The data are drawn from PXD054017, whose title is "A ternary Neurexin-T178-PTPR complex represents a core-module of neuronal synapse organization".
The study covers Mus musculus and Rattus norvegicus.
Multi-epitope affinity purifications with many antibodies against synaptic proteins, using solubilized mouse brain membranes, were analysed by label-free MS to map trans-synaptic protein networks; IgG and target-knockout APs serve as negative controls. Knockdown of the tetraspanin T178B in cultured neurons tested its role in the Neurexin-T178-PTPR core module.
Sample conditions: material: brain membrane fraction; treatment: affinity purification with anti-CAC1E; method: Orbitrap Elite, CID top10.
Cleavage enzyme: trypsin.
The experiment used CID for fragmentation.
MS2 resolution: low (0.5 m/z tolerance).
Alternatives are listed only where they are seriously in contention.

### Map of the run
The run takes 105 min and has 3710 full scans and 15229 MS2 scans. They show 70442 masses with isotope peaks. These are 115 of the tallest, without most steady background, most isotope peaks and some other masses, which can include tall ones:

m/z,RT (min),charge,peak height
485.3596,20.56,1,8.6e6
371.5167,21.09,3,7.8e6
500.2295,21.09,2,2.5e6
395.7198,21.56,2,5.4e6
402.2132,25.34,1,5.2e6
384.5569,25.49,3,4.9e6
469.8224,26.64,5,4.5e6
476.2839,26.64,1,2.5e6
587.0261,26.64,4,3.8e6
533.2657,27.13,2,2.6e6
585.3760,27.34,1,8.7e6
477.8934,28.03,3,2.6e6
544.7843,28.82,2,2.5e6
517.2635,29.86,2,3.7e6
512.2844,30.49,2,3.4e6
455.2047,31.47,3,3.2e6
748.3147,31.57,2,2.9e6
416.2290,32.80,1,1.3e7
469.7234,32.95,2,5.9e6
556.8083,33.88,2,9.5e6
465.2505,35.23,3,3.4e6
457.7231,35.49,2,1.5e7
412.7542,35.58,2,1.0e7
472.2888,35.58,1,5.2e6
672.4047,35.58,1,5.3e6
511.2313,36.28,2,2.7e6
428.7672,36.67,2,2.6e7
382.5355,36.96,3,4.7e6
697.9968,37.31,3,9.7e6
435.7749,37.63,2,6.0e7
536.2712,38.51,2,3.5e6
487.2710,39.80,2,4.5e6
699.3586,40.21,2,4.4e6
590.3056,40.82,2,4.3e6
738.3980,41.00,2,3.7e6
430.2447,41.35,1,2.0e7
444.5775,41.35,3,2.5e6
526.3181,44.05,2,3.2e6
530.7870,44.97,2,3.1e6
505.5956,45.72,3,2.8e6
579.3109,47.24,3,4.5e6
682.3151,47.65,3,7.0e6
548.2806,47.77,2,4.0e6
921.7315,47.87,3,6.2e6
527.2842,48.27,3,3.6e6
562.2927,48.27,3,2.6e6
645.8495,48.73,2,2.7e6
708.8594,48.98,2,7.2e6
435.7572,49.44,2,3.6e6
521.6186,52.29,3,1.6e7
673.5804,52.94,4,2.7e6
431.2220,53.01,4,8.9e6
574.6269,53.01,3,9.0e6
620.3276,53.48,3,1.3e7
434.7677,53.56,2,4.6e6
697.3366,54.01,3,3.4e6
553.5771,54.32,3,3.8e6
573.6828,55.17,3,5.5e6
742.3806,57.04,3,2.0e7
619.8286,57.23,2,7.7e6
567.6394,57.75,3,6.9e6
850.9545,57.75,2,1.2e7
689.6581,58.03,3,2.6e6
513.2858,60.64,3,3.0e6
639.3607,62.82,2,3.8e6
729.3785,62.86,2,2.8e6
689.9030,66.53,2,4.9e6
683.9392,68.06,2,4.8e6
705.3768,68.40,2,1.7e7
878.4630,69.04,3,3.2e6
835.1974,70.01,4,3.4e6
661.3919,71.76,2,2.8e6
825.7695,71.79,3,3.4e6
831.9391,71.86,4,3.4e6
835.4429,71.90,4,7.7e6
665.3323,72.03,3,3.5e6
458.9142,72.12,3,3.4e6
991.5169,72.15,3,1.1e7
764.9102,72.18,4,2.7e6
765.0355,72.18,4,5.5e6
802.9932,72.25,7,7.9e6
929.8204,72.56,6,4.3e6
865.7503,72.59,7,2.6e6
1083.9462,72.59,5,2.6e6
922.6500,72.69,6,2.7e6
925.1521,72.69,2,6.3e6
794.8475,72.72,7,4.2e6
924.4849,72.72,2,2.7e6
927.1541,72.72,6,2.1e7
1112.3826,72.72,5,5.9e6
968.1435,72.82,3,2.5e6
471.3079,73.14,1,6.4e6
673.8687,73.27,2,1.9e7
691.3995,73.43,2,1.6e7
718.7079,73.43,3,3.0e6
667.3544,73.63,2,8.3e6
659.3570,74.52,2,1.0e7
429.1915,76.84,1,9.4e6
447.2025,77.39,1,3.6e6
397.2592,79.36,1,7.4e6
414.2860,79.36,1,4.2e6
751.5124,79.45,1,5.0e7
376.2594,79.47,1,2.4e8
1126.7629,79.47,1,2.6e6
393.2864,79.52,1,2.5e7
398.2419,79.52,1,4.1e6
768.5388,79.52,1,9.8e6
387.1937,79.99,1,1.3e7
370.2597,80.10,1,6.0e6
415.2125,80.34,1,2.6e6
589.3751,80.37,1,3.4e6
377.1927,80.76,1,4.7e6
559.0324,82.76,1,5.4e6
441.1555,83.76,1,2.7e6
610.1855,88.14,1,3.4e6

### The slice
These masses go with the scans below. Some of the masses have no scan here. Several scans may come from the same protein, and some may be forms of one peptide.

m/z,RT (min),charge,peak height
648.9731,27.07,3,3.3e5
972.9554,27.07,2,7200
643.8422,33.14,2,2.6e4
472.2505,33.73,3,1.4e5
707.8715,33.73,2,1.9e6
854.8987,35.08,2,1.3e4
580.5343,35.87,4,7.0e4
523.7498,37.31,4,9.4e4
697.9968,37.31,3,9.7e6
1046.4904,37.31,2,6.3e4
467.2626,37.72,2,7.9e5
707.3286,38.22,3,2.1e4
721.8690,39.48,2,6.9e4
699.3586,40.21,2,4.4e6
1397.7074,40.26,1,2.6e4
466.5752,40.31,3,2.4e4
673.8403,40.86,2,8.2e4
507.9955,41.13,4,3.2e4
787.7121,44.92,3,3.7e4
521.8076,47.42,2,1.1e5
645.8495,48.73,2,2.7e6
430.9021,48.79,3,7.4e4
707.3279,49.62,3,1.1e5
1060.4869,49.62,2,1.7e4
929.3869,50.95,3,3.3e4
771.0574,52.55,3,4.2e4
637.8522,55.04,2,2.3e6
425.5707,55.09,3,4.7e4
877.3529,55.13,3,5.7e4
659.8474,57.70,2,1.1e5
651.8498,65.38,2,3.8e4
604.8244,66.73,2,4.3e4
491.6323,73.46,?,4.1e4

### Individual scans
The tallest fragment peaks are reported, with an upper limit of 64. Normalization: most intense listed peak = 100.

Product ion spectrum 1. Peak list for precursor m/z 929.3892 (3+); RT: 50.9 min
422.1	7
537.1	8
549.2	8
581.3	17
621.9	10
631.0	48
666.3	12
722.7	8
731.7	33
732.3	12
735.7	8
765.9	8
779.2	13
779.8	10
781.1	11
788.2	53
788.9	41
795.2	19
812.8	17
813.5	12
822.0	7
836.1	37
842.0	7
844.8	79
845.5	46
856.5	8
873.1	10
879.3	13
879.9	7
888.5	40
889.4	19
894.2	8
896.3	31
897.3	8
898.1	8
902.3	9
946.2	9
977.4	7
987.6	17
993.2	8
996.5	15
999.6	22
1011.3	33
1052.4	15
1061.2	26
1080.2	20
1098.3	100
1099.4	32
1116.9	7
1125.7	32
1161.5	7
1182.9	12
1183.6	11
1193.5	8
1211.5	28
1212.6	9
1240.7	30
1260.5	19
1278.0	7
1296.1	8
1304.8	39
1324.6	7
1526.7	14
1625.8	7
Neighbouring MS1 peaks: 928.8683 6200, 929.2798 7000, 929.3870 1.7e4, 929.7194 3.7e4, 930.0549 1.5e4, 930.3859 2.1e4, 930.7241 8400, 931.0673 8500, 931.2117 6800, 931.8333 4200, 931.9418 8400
Ions assigned:
  422.1 y3
  537.1 y4
  666.3 y5
  795.2 y6
  896.3 y7
  1011.3 y8
  1098.3 y9
  1211.5 y10
  1324.6 y11
  1526.7 y13
  1625.8 y14
  813.5 y14++
  1161.5 b12
  581.3 b12++
  1260.5 b13
  631.0 b13++
  731.7 b15++
  788.2 b16++
  844.8 b17++
  888.5 b18++
  946.2 b19++
  996.5 b20++
  1061.2 b21++
  1125.7 b22++
  1182.9 b23++
  1240.7 b24++
  1304.8 b25++
  993.2 y8-H2O
  1193.5 y10-H2O
  1278.0 y24-H2O++
  621.9 b13-H2O++
  722.7 b15-H2O++
  779.2 b16-H2O++
  836.1 b17-H2O++
  987.6 b20-H2O++
  879.3 y7-NH3 or b18-H2O++
  1052.4 b21-NH3++ or b21-H2O++
  897.3 y7 isotope
  1099.4 y9 isotope
  1212.6 y10 isotope
Best match: RGGPGPGM(+15.99)M(+15.99)C(+57.02)GAVSDLLSDTEEDDKC(+57.02) [95%]

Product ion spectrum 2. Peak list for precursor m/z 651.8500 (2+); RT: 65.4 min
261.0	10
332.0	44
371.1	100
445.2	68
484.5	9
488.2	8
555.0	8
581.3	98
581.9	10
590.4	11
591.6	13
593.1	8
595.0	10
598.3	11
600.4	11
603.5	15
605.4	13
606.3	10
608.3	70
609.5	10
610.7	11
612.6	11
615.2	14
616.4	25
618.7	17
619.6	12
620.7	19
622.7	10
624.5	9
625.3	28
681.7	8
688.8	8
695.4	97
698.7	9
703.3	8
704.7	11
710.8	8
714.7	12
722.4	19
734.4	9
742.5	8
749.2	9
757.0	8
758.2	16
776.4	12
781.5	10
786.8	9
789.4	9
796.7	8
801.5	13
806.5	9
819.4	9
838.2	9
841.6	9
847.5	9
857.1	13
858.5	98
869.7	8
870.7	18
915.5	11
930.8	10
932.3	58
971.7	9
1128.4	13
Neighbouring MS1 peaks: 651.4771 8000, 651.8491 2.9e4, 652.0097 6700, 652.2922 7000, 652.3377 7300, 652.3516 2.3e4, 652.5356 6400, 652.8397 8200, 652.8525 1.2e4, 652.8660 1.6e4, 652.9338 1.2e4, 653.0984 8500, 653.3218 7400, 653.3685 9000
Ions assigned:
  371.1 y3
  581.3 y5
  695.4 y6
  858.5 y7
  261.0 b2
  332.0 b3
  445.2 b4
  608.3 b5
  722.4 b6
  819.4 b7
  932.3 b8
  1128.4 b10
Best match: (+27.99)-TMALYNPIPVR [90%]

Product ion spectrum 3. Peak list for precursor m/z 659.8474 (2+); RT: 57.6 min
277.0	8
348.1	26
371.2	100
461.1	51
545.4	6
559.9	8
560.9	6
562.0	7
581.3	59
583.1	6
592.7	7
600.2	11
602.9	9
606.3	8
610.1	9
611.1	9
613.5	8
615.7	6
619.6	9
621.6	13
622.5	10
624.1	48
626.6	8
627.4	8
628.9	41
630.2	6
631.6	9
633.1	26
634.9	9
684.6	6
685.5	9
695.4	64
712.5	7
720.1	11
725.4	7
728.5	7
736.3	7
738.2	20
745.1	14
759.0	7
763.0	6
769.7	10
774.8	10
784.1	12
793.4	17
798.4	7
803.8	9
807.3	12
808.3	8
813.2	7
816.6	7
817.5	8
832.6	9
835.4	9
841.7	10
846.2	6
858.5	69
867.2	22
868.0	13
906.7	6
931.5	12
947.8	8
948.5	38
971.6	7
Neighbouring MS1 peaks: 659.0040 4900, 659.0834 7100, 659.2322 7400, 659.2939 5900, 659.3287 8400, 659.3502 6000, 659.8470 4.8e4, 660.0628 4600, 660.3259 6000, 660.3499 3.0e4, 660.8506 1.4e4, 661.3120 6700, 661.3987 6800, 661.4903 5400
Compared with scan 2, the neutral mass is about 15.99 Da heavier. Recurring here: that scan's y3, y5, y6 and y7. Moved by the same mass: that scan's b2 to 277.0, b3 to 348.1, b4 to 461.1, b5 to 624.1, b6 to 738.2.
Ions assigned:
  371.2 y3
  581.3 y5
  695.4 y6
  858.5 y7
  971.6 y8
  277.0 b2
  348.1 b3
  461.1 b4
  624.1 b5
  738.2 b6
  835.4 b7
  948.5 b8
  606.3 b5-H2O
  931.5 b8-NH3
Best match: (+27.99)-TM(+15.99)ALYNPIPVR [85%]

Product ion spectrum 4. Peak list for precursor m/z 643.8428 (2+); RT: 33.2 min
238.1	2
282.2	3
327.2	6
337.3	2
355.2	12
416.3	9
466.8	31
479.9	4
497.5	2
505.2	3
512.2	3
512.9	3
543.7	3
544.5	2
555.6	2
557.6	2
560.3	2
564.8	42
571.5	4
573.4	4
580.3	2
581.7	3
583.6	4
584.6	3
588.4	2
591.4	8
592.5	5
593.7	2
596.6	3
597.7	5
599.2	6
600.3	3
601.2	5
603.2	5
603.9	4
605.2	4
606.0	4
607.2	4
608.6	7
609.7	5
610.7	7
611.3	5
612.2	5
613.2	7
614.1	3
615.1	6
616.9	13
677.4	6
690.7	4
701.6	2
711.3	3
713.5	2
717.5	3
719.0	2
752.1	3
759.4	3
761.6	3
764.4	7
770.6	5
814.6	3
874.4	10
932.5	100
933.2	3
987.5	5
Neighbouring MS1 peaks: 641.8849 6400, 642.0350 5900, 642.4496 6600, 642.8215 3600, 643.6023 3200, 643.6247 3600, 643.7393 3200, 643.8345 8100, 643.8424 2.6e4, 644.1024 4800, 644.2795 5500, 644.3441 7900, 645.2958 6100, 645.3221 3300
Ions assigned:
  677.4 y7
  932.5 y10
  466.8 y10++
  564.8 y12++
  355.2 b4
  238.1 b3-H2O
  337.3 b4-H2O
  327.2 a4
Best match: GTPVPASGPAAAYK [80%]

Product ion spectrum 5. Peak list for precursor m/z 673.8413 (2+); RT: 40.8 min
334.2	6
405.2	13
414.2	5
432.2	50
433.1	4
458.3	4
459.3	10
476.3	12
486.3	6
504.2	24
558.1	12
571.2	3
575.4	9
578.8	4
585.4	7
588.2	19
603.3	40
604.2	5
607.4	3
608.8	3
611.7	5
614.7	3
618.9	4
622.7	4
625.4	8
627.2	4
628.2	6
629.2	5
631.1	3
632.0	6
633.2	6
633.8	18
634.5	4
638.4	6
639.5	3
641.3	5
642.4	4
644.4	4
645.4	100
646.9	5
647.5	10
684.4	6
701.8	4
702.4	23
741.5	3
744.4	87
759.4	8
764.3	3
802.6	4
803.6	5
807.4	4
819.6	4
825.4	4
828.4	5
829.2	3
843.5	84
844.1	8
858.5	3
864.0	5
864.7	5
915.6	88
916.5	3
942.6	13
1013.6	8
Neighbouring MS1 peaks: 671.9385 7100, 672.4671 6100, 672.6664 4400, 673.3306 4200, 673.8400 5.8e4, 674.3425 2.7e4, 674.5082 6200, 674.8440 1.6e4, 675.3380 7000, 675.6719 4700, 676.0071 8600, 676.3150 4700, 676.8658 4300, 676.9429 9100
Ions assigned:
  432.2 y5
  588.2 y6
  645.4 y7
  744.4 y8
  843.5 y9
  942.6 y10
  1013.6 y11
  334.2 b3
  405.2 b4
  504.2 b5
  603.3 b6
  702.4 b7
  759.4 b8
  915.6 b9
  414.2 y5-H2O
  825.4 y9-H2O
  486.3 b5-H2O
  585.4 b6-H2O
  684.4 b7-H2O
  741.5 b8-H2O
  476.3 a5
  575.4 a6
  433.1 y5 isotope
  604.2 b6 isotope
  916.5 b9 isotope
Best match: FGEAVVVGRPGSGD [99%]

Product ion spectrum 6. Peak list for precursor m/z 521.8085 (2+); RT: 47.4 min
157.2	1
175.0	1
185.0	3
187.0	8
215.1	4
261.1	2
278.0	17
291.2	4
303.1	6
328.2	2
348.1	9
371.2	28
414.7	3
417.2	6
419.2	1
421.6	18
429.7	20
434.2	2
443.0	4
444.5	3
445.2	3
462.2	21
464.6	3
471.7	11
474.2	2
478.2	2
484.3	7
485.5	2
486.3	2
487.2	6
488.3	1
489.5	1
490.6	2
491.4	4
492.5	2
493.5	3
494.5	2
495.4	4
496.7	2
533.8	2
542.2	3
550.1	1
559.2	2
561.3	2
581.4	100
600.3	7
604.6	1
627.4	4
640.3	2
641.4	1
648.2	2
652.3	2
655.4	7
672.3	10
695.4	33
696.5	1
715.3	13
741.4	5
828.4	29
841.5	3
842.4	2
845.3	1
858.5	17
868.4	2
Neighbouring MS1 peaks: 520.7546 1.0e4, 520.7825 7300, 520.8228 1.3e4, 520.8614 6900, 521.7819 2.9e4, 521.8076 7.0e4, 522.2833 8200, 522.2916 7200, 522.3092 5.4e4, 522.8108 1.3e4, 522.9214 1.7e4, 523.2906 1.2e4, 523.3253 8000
Relative to scan 2, the neutral mass is about 260.08 Da lighter. Recurring here: that scan's y3, y5, y6 and y7. Moved by the same mass: that scan's b4 to 185.0 (b2 here), b5 to 348.1 (b3 here), b6 to 462.2 (b4 here), b7 to 559.2 (b5 here), b8 to 672.3 (b6 here).
Ions assigned:
  175.0 y1
  371.2 y3
  484.3 y4
  581.4 y5
  291.2 y5++
  695.4 y6
  858.5 y7
  429.7 y7++
  486.3 y8++
  185.0 b2
  348.1 b3
  462.2 b4
  559.2 b5
  672.3 b6
  841.5 y7-NH3
  445.2 b4-NH3
  542.2 b5-NH3
  655.4 b6-NH3
  434.2 a4
  741.4 a7
  696.5 y6 isotope
Best match: ALYNPIPVR [99%]

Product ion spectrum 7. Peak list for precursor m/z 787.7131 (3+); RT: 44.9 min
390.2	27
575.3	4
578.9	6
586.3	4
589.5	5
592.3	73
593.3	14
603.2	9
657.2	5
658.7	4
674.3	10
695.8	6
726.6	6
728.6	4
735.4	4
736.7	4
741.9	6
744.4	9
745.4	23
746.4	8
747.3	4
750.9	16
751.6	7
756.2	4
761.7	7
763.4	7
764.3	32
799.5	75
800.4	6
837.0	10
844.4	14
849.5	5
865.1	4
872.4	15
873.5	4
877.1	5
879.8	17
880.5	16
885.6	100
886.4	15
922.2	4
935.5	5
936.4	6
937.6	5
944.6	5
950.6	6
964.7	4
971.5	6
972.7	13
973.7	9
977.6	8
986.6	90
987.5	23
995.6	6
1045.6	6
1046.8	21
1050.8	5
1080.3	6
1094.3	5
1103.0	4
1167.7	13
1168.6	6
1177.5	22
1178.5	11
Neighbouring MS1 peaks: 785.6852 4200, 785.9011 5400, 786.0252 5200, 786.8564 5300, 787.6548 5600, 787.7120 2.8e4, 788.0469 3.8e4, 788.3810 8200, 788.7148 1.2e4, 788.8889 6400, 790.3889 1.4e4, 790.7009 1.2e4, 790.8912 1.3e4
Ions assigned:
  390.2 y3
  592.3 y5
  764.3 y7
  936.4 y9
  1177.5 y12
  589.5 y12++
  695.8 y14++
  879.8 y18++
  944.6 y19++
  1046.8 y21++
  603.2 b5
  674.3 b6
  872.4 b8
  971.5 b9
  741.9 b15++
  799.5 b16++
  885.6 b18++
  986.6 b20++
  586.3 b5-NH3
  1167.7 b11-NH3
  745.4 y15++ or a7
  844.4 y17++ or a8
  593.3 y5 isotope
  873.5 b8 isotope
  1168.6 b11-NH3 isotope
  1178.5 y12 isotope
Best match: (+42.01)-ARFGEAVVVGRPGSGDGDSDQSR [99%]

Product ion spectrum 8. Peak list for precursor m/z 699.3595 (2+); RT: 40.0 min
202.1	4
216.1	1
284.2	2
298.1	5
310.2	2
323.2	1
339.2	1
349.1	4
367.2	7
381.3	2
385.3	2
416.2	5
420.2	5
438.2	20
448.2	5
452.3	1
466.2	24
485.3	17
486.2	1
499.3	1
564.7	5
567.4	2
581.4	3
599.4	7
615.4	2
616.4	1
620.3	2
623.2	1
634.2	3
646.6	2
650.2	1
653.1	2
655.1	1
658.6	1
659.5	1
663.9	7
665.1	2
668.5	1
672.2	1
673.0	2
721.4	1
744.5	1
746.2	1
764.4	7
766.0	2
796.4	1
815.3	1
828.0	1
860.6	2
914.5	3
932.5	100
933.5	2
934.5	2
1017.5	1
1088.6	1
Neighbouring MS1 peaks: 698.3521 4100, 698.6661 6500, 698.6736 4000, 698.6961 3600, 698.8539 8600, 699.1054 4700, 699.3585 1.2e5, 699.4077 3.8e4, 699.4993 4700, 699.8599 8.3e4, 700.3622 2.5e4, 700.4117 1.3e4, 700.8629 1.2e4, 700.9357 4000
Ions assigned:
  381.3 y3
  764.4 y8
  932.5 y10
  564.7 y12++
  367.2 b4
  466.2 b5
  634.2 b7
  914.5 y10-H2O
  349.1 b4-H2O
  448.2 b5-H2O
  438.2 a5
  933.5 y10 isotope
Best match: (-17.03)-QGTPVPASGPAAAYK [99%]

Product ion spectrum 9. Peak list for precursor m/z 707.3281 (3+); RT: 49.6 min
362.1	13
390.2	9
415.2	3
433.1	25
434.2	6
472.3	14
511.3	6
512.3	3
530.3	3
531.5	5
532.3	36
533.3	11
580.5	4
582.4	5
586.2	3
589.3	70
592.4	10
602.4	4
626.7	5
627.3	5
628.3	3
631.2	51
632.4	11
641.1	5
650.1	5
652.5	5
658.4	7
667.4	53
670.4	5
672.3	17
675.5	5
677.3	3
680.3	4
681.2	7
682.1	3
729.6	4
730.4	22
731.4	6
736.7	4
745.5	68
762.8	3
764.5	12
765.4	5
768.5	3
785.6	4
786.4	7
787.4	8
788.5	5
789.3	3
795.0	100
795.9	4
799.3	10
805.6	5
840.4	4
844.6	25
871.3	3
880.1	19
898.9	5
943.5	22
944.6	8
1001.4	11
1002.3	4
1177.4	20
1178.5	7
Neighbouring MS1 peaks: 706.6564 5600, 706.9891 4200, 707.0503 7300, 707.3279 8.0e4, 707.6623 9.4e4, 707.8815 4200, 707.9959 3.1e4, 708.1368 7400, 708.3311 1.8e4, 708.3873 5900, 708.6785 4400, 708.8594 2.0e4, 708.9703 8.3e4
Compared with scan 7, this peptide measures about 241.16 Da lighter. Shared peaks include scan 7's y3, y5, y7, y12, y12++ and y18++. Moved by the same mass: that scan's b5 to 362.1 (b3 here), b6 to 433.1 (b4 here), b8 to 631.2 (b6 here), b9 to 730.4 (b7 here).
Ions assigned:
  390.2 y3
  592.4 y5
  764.5 y7
  1177.4 y12
  589.3 y12++
  667.4 y13++
  745.5 y15++
  795.0 y16++
  844.6 y17++
  880.1 y18++
  362.1 b3
  433.1 b4
  532.3 b5
  631.2 b6
  730.4 b7
  787.4 b8
  943.5 b9
  472.3 b9++
  415.2 b4-H2O
  799.3 b17-H2O++
  434.2 b4 isotope
  533.3 b5 isotope
  632.4 b6 isotope
  731.4 b7 isotope
  765.4 y7 isotope
  1178.5 y12 isotope
Best match: (+27.99)-FGEAVVVGRPGSGDGDSDQSR [90%]

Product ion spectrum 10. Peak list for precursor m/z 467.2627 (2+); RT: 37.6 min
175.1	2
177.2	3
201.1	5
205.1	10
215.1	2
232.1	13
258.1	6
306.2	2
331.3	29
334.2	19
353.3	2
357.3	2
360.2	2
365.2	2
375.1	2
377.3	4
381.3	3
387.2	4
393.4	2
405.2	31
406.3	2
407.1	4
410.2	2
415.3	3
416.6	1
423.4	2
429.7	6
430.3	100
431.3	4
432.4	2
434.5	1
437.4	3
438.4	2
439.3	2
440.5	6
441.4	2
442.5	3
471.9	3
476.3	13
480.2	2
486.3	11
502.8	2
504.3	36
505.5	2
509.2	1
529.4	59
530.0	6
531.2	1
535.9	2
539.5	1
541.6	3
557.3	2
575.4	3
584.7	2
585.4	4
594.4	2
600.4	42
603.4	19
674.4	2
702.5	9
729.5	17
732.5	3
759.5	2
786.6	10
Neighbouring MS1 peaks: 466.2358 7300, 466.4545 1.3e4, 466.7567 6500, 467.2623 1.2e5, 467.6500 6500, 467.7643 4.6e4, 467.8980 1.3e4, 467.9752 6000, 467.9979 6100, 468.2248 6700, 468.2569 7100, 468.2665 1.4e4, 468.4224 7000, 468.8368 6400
Against scan 5, the neutral mass is about 413.16 Da lighter. Shared peaks include scan 5's b3, b4, b5, b6 and b7. Moved by the same mass: scan 5's y7 to 232.1 (y2 here), y8 to 331.3 (y3 here), y9 to 430.3 (y4 here), y10 to 529.4 (y5 here), y11 to 600.4 (y6 here).
Ions assigned:
  232.1 y2
  331.3 y3
  430.3 y4
  529.4 y5
  600.4 y6
  729.5 y7
  365.2 y7++
  786.6 y8
  205.1 b2
  334.2 b3
  405.2 b4
  504.3 b5
  603.4 b6
  702.5 b7
  387.2 b4-H2O
  486.3 b5-H2O
  585.4 b6-H2O
  177.2 a2
  306.2 a3
  377.3 a4
  476.3 a5
  575.4 a6
  406.3 b4 isotope
  431.3 y4 isotope
  505.5 b5 isotope
Best match: FGEAVVVGR [99%]

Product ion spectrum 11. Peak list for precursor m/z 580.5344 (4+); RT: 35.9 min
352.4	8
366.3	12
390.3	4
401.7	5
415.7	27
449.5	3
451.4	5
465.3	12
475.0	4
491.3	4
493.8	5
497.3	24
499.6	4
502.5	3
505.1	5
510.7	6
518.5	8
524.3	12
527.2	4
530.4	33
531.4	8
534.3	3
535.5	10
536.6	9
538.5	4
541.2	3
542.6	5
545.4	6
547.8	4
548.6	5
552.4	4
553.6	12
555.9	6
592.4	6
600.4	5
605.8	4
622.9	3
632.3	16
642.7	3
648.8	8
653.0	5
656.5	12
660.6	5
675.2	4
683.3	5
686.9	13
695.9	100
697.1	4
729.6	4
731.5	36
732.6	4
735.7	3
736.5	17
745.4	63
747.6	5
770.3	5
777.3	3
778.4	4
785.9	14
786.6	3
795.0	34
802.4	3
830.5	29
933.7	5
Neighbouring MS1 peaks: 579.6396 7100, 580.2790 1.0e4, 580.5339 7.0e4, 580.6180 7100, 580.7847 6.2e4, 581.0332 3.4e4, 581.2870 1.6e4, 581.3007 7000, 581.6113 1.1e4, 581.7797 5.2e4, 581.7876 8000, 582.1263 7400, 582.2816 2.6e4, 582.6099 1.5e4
Relative to scan 7, this peptide measures about 42.01 Da lighter. The peaks in common include scan 7's y3, y5 and y14++. Shifted by that mass: scan 7's b6 to 632.3, b8 to 830.5.
Ions assigned:
  390.3 y3
  592.4 y5
  695.9 y14++
  745.4 y15++
  497.3 y15+++
  795.0 y16++
  530.4 y16+++
  632.3 b6
  731.5 b7
  366.3 b7++
  830.5 b8
  415.7 b8++
  465.3 b9++
  648.8 b13++
  736.5 y15-H2O++
  785.9 y16-H2O++
  686.9 b21+++ or y14-H2O++
  732.6 b7 isotope
Best match: ARFGEAVVVGRPGSGDGDSDQSR [99%]

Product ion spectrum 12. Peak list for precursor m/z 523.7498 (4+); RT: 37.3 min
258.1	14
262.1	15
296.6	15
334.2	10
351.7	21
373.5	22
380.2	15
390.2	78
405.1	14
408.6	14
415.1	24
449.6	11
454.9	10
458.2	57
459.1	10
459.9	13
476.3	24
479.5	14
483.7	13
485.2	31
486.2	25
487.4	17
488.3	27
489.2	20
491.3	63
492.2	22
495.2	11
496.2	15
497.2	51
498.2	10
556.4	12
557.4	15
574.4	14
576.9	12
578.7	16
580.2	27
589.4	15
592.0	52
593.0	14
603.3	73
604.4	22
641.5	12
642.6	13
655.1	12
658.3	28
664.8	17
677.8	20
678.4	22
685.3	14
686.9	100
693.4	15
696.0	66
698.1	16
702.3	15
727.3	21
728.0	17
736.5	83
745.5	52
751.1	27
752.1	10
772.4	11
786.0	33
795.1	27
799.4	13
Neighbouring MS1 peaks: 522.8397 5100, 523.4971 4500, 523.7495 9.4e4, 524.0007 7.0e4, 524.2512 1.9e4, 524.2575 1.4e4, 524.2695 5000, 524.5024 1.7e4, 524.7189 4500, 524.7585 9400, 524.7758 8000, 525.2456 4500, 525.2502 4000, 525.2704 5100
Relative to scan 9, this peptide measures about 27.99 Da lighter. The peaks in common include that scan's y3, y5, y12++, y15++ and y16++. Moved by the same mass, divided by the ion's charge: scan 9's b3 to 334.2, b4 to 405.1, b6 to 603.3, b7 to 702.3, b9++ to 458.2.
Ions assigned:
  262.1 y2
  390.2 y3
  592.0 y5
  589.4 y12++
  696.0 y14++
  745.5 y15++
  795.1 y16++
  334.2 b3
  405.1 b4
  603.3 b6
  702.3 b7
  458.2 b9++
  664.8 b14++
  693.4 b15++
  751.1 b16++
  593.0 y5 isotope
  604.4 b6 isotope
Best match: FGEAVVVGRPGSGDGDSDQSR [99%]

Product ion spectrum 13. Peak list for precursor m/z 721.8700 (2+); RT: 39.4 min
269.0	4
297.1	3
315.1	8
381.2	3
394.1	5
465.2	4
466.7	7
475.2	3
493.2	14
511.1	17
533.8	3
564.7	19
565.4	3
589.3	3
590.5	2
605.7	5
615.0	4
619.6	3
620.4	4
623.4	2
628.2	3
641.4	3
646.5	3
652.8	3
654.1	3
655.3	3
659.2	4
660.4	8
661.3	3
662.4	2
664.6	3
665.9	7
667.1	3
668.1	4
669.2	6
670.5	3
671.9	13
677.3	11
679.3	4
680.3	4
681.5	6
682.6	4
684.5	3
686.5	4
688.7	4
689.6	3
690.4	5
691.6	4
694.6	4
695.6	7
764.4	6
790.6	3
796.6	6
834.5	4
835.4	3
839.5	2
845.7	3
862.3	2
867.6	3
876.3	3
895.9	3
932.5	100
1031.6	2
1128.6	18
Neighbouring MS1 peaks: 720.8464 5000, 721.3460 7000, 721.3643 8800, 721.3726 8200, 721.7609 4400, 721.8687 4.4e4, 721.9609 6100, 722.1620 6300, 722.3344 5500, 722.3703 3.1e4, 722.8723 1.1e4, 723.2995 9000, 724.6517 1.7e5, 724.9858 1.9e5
Compared with scan 8, this peptide measures about 45.02 Da heavier. Recurring here: scan 8's y3, y8, y10 and y12++. Shifted by that mass: that scan's b5 to 511.1, b7 to 679.3.
Ions assigned:
  381.2 y3
  620.4 y6
  677.3 y7
  764.4 y8
  932.5 y10
  1031.6 y11
  1128.6 y12
  564.7 y12++
  315.1 b3
  511.1 b5
  679.3 b7
  660.4 y7-NH3
  297.1 b3-H2O
  394.1 b4-H2O
  493.2 b5-H2O
Best match: (+27.99)-QGTPVPASGPAAAYK [85%]

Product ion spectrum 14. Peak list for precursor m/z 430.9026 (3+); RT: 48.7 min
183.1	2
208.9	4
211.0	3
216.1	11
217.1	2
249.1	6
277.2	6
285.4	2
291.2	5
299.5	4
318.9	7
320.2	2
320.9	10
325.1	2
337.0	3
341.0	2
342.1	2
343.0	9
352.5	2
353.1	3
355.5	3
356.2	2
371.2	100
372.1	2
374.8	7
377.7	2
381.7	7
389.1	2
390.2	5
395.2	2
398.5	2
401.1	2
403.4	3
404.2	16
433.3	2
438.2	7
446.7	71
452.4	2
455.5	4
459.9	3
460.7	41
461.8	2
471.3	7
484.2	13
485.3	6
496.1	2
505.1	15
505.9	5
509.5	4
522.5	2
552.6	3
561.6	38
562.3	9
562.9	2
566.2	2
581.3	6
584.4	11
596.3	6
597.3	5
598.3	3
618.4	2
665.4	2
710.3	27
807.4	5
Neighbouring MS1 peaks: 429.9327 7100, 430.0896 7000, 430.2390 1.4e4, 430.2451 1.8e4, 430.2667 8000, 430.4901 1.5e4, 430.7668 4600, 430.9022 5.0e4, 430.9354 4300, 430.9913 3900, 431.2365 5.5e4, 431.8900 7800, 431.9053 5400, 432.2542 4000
Against scan 3, this peptide measures about 27.99 Da lighter. Recurring here: scan 3's y3 and y5. Shifted by that mass: scan 3's b2 to 249.1, b3 to 320.2, b4 to 433.3, b5 to 596.3, b6 to 710.3.
Ions assigned:
  371.2 y3
  484.2 y4
  581.3 y5
  291.2 y5++
  249.1 b2
  320.2 b3
  433.3 b4
  596.3 b5
  710.3 b6
  807.4 b7
  404.2 b7++
  460.7 b8++
  372.1 y3 isotope
  485.3 y4 isotope
Best match: TM(+15.99)ALYNPIPVR [99%]

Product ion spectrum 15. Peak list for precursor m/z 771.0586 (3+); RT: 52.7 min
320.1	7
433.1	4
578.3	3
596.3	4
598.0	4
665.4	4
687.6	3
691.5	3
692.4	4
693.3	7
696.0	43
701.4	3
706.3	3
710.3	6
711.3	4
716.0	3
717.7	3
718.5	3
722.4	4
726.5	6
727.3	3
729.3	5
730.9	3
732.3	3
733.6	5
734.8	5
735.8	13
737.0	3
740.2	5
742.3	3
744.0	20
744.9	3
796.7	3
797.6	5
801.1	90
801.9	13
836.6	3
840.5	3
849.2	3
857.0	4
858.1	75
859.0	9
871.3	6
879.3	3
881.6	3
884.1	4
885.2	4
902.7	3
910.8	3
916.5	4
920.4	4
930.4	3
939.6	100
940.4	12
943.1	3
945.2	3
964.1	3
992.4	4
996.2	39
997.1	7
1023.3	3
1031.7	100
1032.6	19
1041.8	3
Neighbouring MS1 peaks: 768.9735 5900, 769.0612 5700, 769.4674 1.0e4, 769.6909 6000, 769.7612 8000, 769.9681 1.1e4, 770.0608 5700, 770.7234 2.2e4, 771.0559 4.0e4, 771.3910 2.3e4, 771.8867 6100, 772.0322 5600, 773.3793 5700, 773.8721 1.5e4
Ions assigned:
  696.0 y11++
  801.1 y13++
  858.1 y14++
  939.6 y15++
  996.2 y16++
  1031.7 y17++
  320.1 b3
  433.1 b4
  596.3 b5
  710.3 b6
  920.4 b8
  578.3 b5-H2O
Best match: TM(+15.99)ALYNPIPVRQNC(+57.02)FTVNR isolated at M+1 [99%]

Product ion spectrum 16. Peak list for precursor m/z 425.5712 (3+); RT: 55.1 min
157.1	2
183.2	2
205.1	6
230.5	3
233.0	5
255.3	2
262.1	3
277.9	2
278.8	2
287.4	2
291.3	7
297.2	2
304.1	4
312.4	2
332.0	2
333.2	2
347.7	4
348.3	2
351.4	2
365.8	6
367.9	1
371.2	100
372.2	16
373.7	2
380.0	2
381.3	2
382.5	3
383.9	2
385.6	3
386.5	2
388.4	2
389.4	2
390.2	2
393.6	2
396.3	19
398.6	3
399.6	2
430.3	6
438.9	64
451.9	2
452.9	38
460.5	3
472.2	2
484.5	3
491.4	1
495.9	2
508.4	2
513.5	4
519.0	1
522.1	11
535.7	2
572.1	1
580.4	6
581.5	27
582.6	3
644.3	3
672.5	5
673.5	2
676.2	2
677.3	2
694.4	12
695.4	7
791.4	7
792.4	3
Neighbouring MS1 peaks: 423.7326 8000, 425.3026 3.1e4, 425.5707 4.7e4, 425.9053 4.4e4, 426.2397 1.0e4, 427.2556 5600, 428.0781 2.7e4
Compared with scan 14, the neutral mass is about 15.99 Da lighter. The peaks in common include scan 14's y3, y4 and y5. Shifted by that mass: scan 14's b2 to 233.0, b3 to 304.1, b5 to 580.4, b6 to 694.4, b7 to 791.4.
Ions assigned:
  371.2 y3
  484.5 y4
  581.5 y5
  522.1 y9++
  233.0 b2
  304.1 b3
  580.4 b5
  694.4 b6
  791.4 b7
  396.3 b7++
  452.9 b8++
  157.1 y1-H2O
  205.1 a2
  372.2 y3 isotope
  582.6 y5 isotope
  792.4 b7 isotope
Best match: TMALYNPIPVR [99%]

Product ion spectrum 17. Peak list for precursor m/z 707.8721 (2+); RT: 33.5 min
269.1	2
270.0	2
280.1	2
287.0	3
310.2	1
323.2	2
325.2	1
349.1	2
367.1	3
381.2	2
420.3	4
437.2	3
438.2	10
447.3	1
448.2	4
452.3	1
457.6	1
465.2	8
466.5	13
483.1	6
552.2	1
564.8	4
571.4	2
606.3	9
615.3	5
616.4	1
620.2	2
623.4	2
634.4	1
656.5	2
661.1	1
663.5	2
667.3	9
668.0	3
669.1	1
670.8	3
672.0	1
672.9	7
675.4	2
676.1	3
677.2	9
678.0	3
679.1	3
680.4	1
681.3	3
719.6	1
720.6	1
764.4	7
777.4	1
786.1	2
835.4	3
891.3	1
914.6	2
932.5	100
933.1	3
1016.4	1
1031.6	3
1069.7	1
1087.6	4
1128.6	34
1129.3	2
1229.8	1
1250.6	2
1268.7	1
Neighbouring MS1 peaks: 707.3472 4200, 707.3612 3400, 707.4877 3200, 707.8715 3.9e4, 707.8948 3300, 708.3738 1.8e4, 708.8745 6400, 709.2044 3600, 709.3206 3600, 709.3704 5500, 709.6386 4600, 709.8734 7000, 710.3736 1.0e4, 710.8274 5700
Relative to scan 8, this peptide measures about 17.03 Da heavier. The peaks in common include scan 8's y3, y8, y10 and y12++. Shifted by that mass: that scan's b5 to 483.1.
Ions assigned:
  381.2 y3
  620.2 y6
  677.2 y7
  764.4 y8
  835.4 y9
  932.5 y10
  1031.6 y11
  1128.6 y12
  564.8 y12++
  615.3 y13++
  287.0 b3
  483.1 b5
  606.3 y13-H2O++
  269.1 b3-H2O
  367.1 b4-NH3
  465.2 b5-H2O
  1087.6 b13-H2O
  1250.6 b14-H2O
  466.5 y10++ or b5-NH3
Best match: QGTPVPASGPAAAYK [99%]

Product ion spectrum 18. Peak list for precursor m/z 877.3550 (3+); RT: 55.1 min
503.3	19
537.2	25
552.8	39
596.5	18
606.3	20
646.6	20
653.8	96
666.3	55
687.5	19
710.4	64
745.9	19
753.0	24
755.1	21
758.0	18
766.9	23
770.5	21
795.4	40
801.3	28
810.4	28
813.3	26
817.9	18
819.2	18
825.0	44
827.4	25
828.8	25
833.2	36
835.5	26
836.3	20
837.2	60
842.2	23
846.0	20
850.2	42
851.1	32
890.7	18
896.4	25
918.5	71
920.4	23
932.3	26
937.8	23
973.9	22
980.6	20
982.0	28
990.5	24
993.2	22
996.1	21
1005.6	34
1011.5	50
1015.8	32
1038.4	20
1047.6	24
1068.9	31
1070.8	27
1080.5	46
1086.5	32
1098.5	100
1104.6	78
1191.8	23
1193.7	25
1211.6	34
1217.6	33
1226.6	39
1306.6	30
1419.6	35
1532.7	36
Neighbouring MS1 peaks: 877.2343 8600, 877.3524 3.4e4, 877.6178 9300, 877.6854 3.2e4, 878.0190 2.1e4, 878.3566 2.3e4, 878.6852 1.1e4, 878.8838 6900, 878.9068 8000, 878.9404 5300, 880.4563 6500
Against scan 1, the neutral mass is about 156.10 Da lighter. The peaks in common include that scan's y4, y5, y6, y7, y8, y9, y10 and y14++. Shifted by that mass, divided by the ion's charge: that scan's b12 to 1005.6 (b11 here), b13++ to 552.8 (b12++ here), b15++ to 653.8 (b14++ here), b16++ to 710.4 (b15++ here), b17++ to 766.9 (b16++ here).
Ions assigned:
  537.2 y4
  666.3 y5
  795.4 y6
  896.4 y7
  1011.5 y8
  1098.5 y9
  1211.6 y10
  813.3 y14++
  1005.6 b11
  552.8 b12++
  596.5 b13++
  1306.6 b14
  653.8 b14++
  1419.6 b15
  710.4 b15++
  1532.7 b16
  766.9 b16++
  810.4 b17++
  918.5 b19++
  1047.6 b21++
  1226.6 b24++
  755.1 y13-H2O++
  758.0 b16-H2O++
  1104.6 y19++ or b12
Best match: GGPGPGM(+15.99)M(+15.99)C(+57.02)GAVSDLLSDTEEDDKC(+57.02) [95%]

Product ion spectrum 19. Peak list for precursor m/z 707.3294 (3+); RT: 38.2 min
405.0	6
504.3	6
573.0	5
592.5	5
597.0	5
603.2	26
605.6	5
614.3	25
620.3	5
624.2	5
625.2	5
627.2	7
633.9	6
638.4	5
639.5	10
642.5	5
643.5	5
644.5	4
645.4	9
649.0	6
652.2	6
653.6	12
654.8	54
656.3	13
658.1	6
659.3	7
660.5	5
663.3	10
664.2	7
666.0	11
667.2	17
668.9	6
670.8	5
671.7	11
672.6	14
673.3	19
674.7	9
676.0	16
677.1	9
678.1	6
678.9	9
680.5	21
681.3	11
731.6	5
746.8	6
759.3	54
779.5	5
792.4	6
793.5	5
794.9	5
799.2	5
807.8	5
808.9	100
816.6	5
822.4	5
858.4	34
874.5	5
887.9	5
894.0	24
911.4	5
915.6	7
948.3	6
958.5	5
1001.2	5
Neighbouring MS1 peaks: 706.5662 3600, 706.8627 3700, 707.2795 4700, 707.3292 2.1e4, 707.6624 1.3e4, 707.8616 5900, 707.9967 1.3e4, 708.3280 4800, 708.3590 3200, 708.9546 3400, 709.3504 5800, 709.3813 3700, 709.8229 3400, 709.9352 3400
Ions assigned:
  620.3 y5
  792.4 y7
  808.9 y16++
  858.4 y17++
  894.0 y18++
  958.5 y19++
  639.5 y19+++
  504.3 b5
  915.6 b9
  759.3 b8 or y15++
Best match: FGEAVVVGRPGSGDGDS(+27.99)DQSR [15%]; alternatively FGEAVVVGRPGSGDGDSDQS(+27.99)R [15%]

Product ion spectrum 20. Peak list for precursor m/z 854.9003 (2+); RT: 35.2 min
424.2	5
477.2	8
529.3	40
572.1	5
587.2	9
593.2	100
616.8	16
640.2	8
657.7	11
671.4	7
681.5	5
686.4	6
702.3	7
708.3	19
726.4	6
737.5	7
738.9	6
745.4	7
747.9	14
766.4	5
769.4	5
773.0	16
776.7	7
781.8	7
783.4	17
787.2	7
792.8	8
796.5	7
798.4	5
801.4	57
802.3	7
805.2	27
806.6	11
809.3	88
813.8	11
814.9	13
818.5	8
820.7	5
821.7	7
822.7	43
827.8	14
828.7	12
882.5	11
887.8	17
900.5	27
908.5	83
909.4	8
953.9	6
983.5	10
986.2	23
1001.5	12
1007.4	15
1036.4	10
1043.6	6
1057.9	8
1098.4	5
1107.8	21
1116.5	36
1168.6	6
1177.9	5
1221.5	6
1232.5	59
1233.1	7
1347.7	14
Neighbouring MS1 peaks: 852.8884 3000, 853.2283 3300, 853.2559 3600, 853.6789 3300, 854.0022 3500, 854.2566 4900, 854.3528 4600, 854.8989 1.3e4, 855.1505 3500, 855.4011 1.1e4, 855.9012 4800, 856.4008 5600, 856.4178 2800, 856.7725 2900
Ions assigned:
  593.2 y5
  708.3 y6
  809.3 y7
  908.5 y8
  1007.4 y9
  1232.5 y11
  616.8 y11++
  1347.7 y12
  747.9 y13++
  798.4 y14++
  477.2 b4
  702.3 b6
  801.4 b7
  900.5 b8
  1001.5 b9
  1116.5 b10
  783.4 b7-H2O
  882.5 b8-H2O
  983.5 b9-H2O
  1098.4 b10-H2O
  802.3 b7 isotope
  909.4 y8 isotope
Best match: LTM(+15.99)DPQVVTDPSSM(+15.99)R [99%]

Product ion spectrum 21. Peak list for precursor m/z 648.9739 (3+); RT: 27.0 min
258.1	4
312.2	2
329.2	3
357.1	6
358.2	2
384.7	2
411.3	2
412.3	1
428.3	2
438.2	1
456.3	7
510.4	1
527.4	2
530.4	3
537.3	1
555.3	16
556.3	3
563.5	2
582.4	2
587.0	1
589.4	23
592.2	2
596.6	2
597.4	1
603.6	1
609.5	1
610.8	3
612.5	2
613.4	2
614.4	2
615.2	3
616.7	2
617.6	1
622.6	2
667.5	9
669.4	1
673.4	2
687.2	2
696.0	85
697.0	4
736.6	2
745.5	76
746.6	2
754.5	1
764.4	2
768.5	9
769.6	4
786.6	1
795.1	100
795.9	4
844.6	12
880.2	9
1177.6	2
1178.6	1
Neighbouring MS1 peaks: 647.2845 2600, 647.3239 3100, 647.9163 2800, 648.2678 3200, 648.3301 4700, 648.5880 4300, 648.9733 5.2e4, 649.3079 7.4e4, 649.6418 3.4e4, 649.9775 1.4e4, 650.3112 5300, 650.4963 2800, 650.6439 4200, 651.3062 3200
Compared with scan 12, this peptide measures about 147.07 Da lighter. The peaks in common include scan 12's y5, y12++, y14++, y15++ and y16++. Shifted by that mass: that scan's b4 to 258.1 (b3 here), b6 to 456.3 (b5 here), b7 to 555.3 (b6 here).
Ions assigned:
  592.2 y5
  1177.6 y12
  589.4 y12++
  667.5 y13++
  696.0 y14++
  745.5 y15++
  795.1 y16++
  530.4 y16+++
  844.6 y17++
  880.2 y18++
  258.1 b3
  357.1 b4
  456.3 b5
  555.3 b6
  768.5 b8
  610.8 b14-H2O++
  329.2 a4
  428.3 a5
  527.4 a6
  358.2 b4 isotope
  556.3 b6 isotope
  769.6 b8 isotope
  1178.6 y12 isotope
Best match: GEAVVVGRPGSGDGDSDQSR [90%]

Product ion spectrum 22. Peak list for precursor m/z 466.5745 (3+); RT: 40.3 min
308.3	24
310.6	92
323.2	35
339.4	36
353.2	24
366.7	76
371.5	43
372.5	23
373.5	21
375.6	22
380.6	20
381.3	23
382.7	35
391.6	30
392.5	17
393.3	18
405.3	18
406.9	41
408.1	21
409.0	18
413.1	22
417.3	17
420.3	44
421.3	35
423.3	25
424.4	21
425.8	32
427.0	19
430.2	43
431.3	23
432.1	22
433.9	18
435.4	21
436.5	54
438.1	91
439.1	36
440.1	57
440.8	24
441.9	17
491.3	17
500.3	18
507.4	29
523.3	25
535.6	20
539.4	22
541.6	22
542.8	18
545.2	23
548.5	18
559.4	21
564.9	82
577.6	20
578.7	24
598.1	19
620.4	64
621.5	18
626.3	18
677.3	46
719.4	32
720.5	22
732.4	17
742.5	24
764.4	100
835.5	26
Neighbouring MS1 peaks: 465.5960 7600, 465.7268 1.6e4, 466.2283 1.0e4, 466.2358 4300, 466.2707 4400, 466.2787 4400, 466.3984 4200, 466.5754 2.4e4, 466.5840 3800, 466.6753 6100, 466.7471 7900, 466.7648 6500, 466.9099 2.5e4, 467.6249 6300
The same neutral mass as scan 8, at another charge and at about the same time. Recurring here: that scan's y3, y8 and y12++.
Ions assigned:
  381.3 y3
  523.3 y5
  620.4 y6
  677.3 y7
  339.4 y7++
  764.4 y8
  382.7 y8++
  835.5 y9
  564.9 y12++
  438.1 b10++
  626.3 b14++
  621.5 y6 isotope
Best match: (-17.03)-QGTPVPASGPAAAYK [99%]

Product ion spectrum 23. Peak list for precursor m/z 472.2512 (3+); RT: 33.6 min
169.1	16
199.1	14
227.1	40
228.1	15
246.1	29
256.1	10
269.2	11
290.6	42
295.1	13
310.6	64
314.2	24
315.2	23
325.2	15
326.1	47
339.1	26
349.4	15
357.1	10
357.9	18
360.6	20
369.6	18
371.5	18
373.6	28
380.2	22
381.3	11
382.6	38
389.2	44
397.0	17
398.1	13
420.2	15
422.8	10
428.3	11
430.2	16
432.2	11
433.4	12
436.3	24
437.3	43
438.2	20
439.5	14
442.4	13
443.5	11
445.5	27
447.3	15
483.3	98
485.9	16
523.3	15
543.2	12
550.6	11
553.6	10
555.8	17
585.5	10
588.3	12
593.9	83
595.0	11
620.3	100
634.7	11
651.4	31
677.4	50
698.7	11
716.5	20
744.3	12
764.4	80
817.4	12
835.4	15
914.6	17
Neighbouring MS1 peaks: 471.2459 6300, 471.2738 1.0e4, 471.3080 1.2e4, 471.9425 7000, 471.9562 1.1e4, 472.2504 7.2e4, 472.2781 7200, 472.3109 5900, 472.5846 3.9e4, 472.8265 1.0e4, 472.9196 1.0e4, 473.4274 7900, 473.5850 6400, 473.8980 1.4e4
Same neutral mass as scan 17, in a different charge state and at about the same time. Recurring here: scan 17's b5, y3, y6, y7, y8 and y9.
Ions assigned:
  381.3 y3
  523.3 y5
  620.3 y6
  677.4 y7
  339.1 y7++
  764.4 y8
  382.6 y8++
  835.4 y9
  483.3 b5
  651.4 b7
  326.1 b7++
  169.1 b2-NH3
  269.2 b3-H2O
  389.2 b9-H2O++
Best match: QGTPVPASGPAAAYK [99%]

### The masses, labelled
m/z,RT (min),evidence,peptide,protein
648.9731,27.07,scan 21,GEAVVVGRPGSGDGDSDQSR,Cacna1e
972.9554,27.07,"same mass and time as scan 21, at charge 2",GEAVVVGRPGSGDGDSDQSR,Cacna1e
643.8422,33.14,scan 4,GTPVPASGPAAAYK (uncertain),"Cacna1e, if the peptide is right"
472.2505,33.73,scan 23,QGTPVPASGPAAAYK,Cacna1e
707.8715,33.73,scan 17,QGTPVPASGPAAAYK,Cacna1e
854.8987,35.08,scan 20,LTM(+15.99)DPQVVTDPSSM(+15.99)R,a variant or close relative of Cacna1e
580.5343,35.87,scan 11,ARFGEAVVVGRPGSGDGDSDQSR,Cacna1e
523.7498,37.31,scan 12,FGEAVVVGRPGSGDGDSDQSR,Cacna1e
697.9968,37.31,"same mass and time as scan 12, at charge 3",FGEAVVVGRPGSGDGDSDQSR,Cacna1e
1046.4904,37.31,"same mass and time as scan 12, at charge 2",FGEAVVVGRPGSGDGDSDQSR,Cacna1e
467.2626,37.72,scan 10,FGEAVVVGR,Cacna1e
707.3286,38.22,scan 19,FGEAVVVGRPGSGDGDS(+27.99)DQSR (only a guess),"Cacna1e, if the peptide is right"
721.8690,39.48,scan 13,(+27.99)-QGTPVPASGPAAAYK,Cacna1e
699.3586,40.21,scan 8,(-17.03)-QGTPVPASGPAAAYK,Cacna1e
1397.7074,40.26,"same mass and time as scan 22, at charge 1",(-17.03)-QGTPVPASGPAAAYK,Cacna1e
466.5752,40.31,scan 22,(-17.03)-QGTPVPASGPAAAYK,Cacna1e
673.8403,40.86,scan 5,FGEAVVVGRPGSGD,Cacna1e
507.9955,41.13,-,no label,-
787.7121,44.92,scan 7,(+42.01)-ARFGEAVVVGRPGSGDGDSDQSR,Cacna1e
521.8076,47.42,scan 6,ALYNPIPVR,Cacna1e (or a close relative)
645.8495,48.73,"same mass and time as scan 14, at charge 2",TM(+15.99)ALYNPIPVR,Cacna1e (or a close relative)
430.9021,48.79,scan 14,TM(+15.99)ALYNPIPVR,Cacna1e (or a close relative)
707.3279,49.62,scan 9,(+27.99)-FGEAVVVGRPGSGDGDSDQSR,Cacna1e
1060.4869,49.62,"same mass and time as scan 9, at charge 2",(+27.99)-FGEAVVVGRPGSGDGDSDQSR,Cacna1e
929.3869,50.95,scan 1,RGGPGPGM(+15.99)M(+15.99)C(+57.02)GAVSDLLSDTEEDDKC(+57.02),a variant or close relative of Cacna1e
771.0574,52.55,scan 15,TM(+15.99)ALYNPIPVRQNC(+57.02)FTVNR isolated at M+1,Cacna1e
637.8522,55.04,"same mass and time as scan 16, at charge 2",TMALYNPIPVR,Cacna1e (or a close relative)
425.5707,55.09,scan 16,TMALYNPIPVR,Cacna1e (or a close relative)
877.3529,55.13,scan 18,GGPGPGM(+15.99)M(+15.99)C(+57.02)GAVSDLLSDTEEDDKC(+57.02),a variant or close relative of Cacna1e
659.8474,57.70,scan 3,(+27.99)-TM(+15.99)ALYNPIPVR,Cacna1e (or a close relative)
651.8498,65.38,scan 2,(+27.99)-TMALYNPIPVR,Cacna1e (or a close relative)
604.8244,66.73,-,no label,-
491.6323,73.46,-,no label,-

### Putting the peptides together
- Scans 1, 2, 3, 5, 6, 7, 8, 9, 10, 11, 12, 13, 14, 15, 16, 17, 18, 20, 21, 22 and 23: 12 peptides of Voltage-dependent R-type calcium channel subunit alpha-1E (Cacna1e, Q61290, Mus musculus) or of its close relatives. Scans 4 and 19 may belong here too.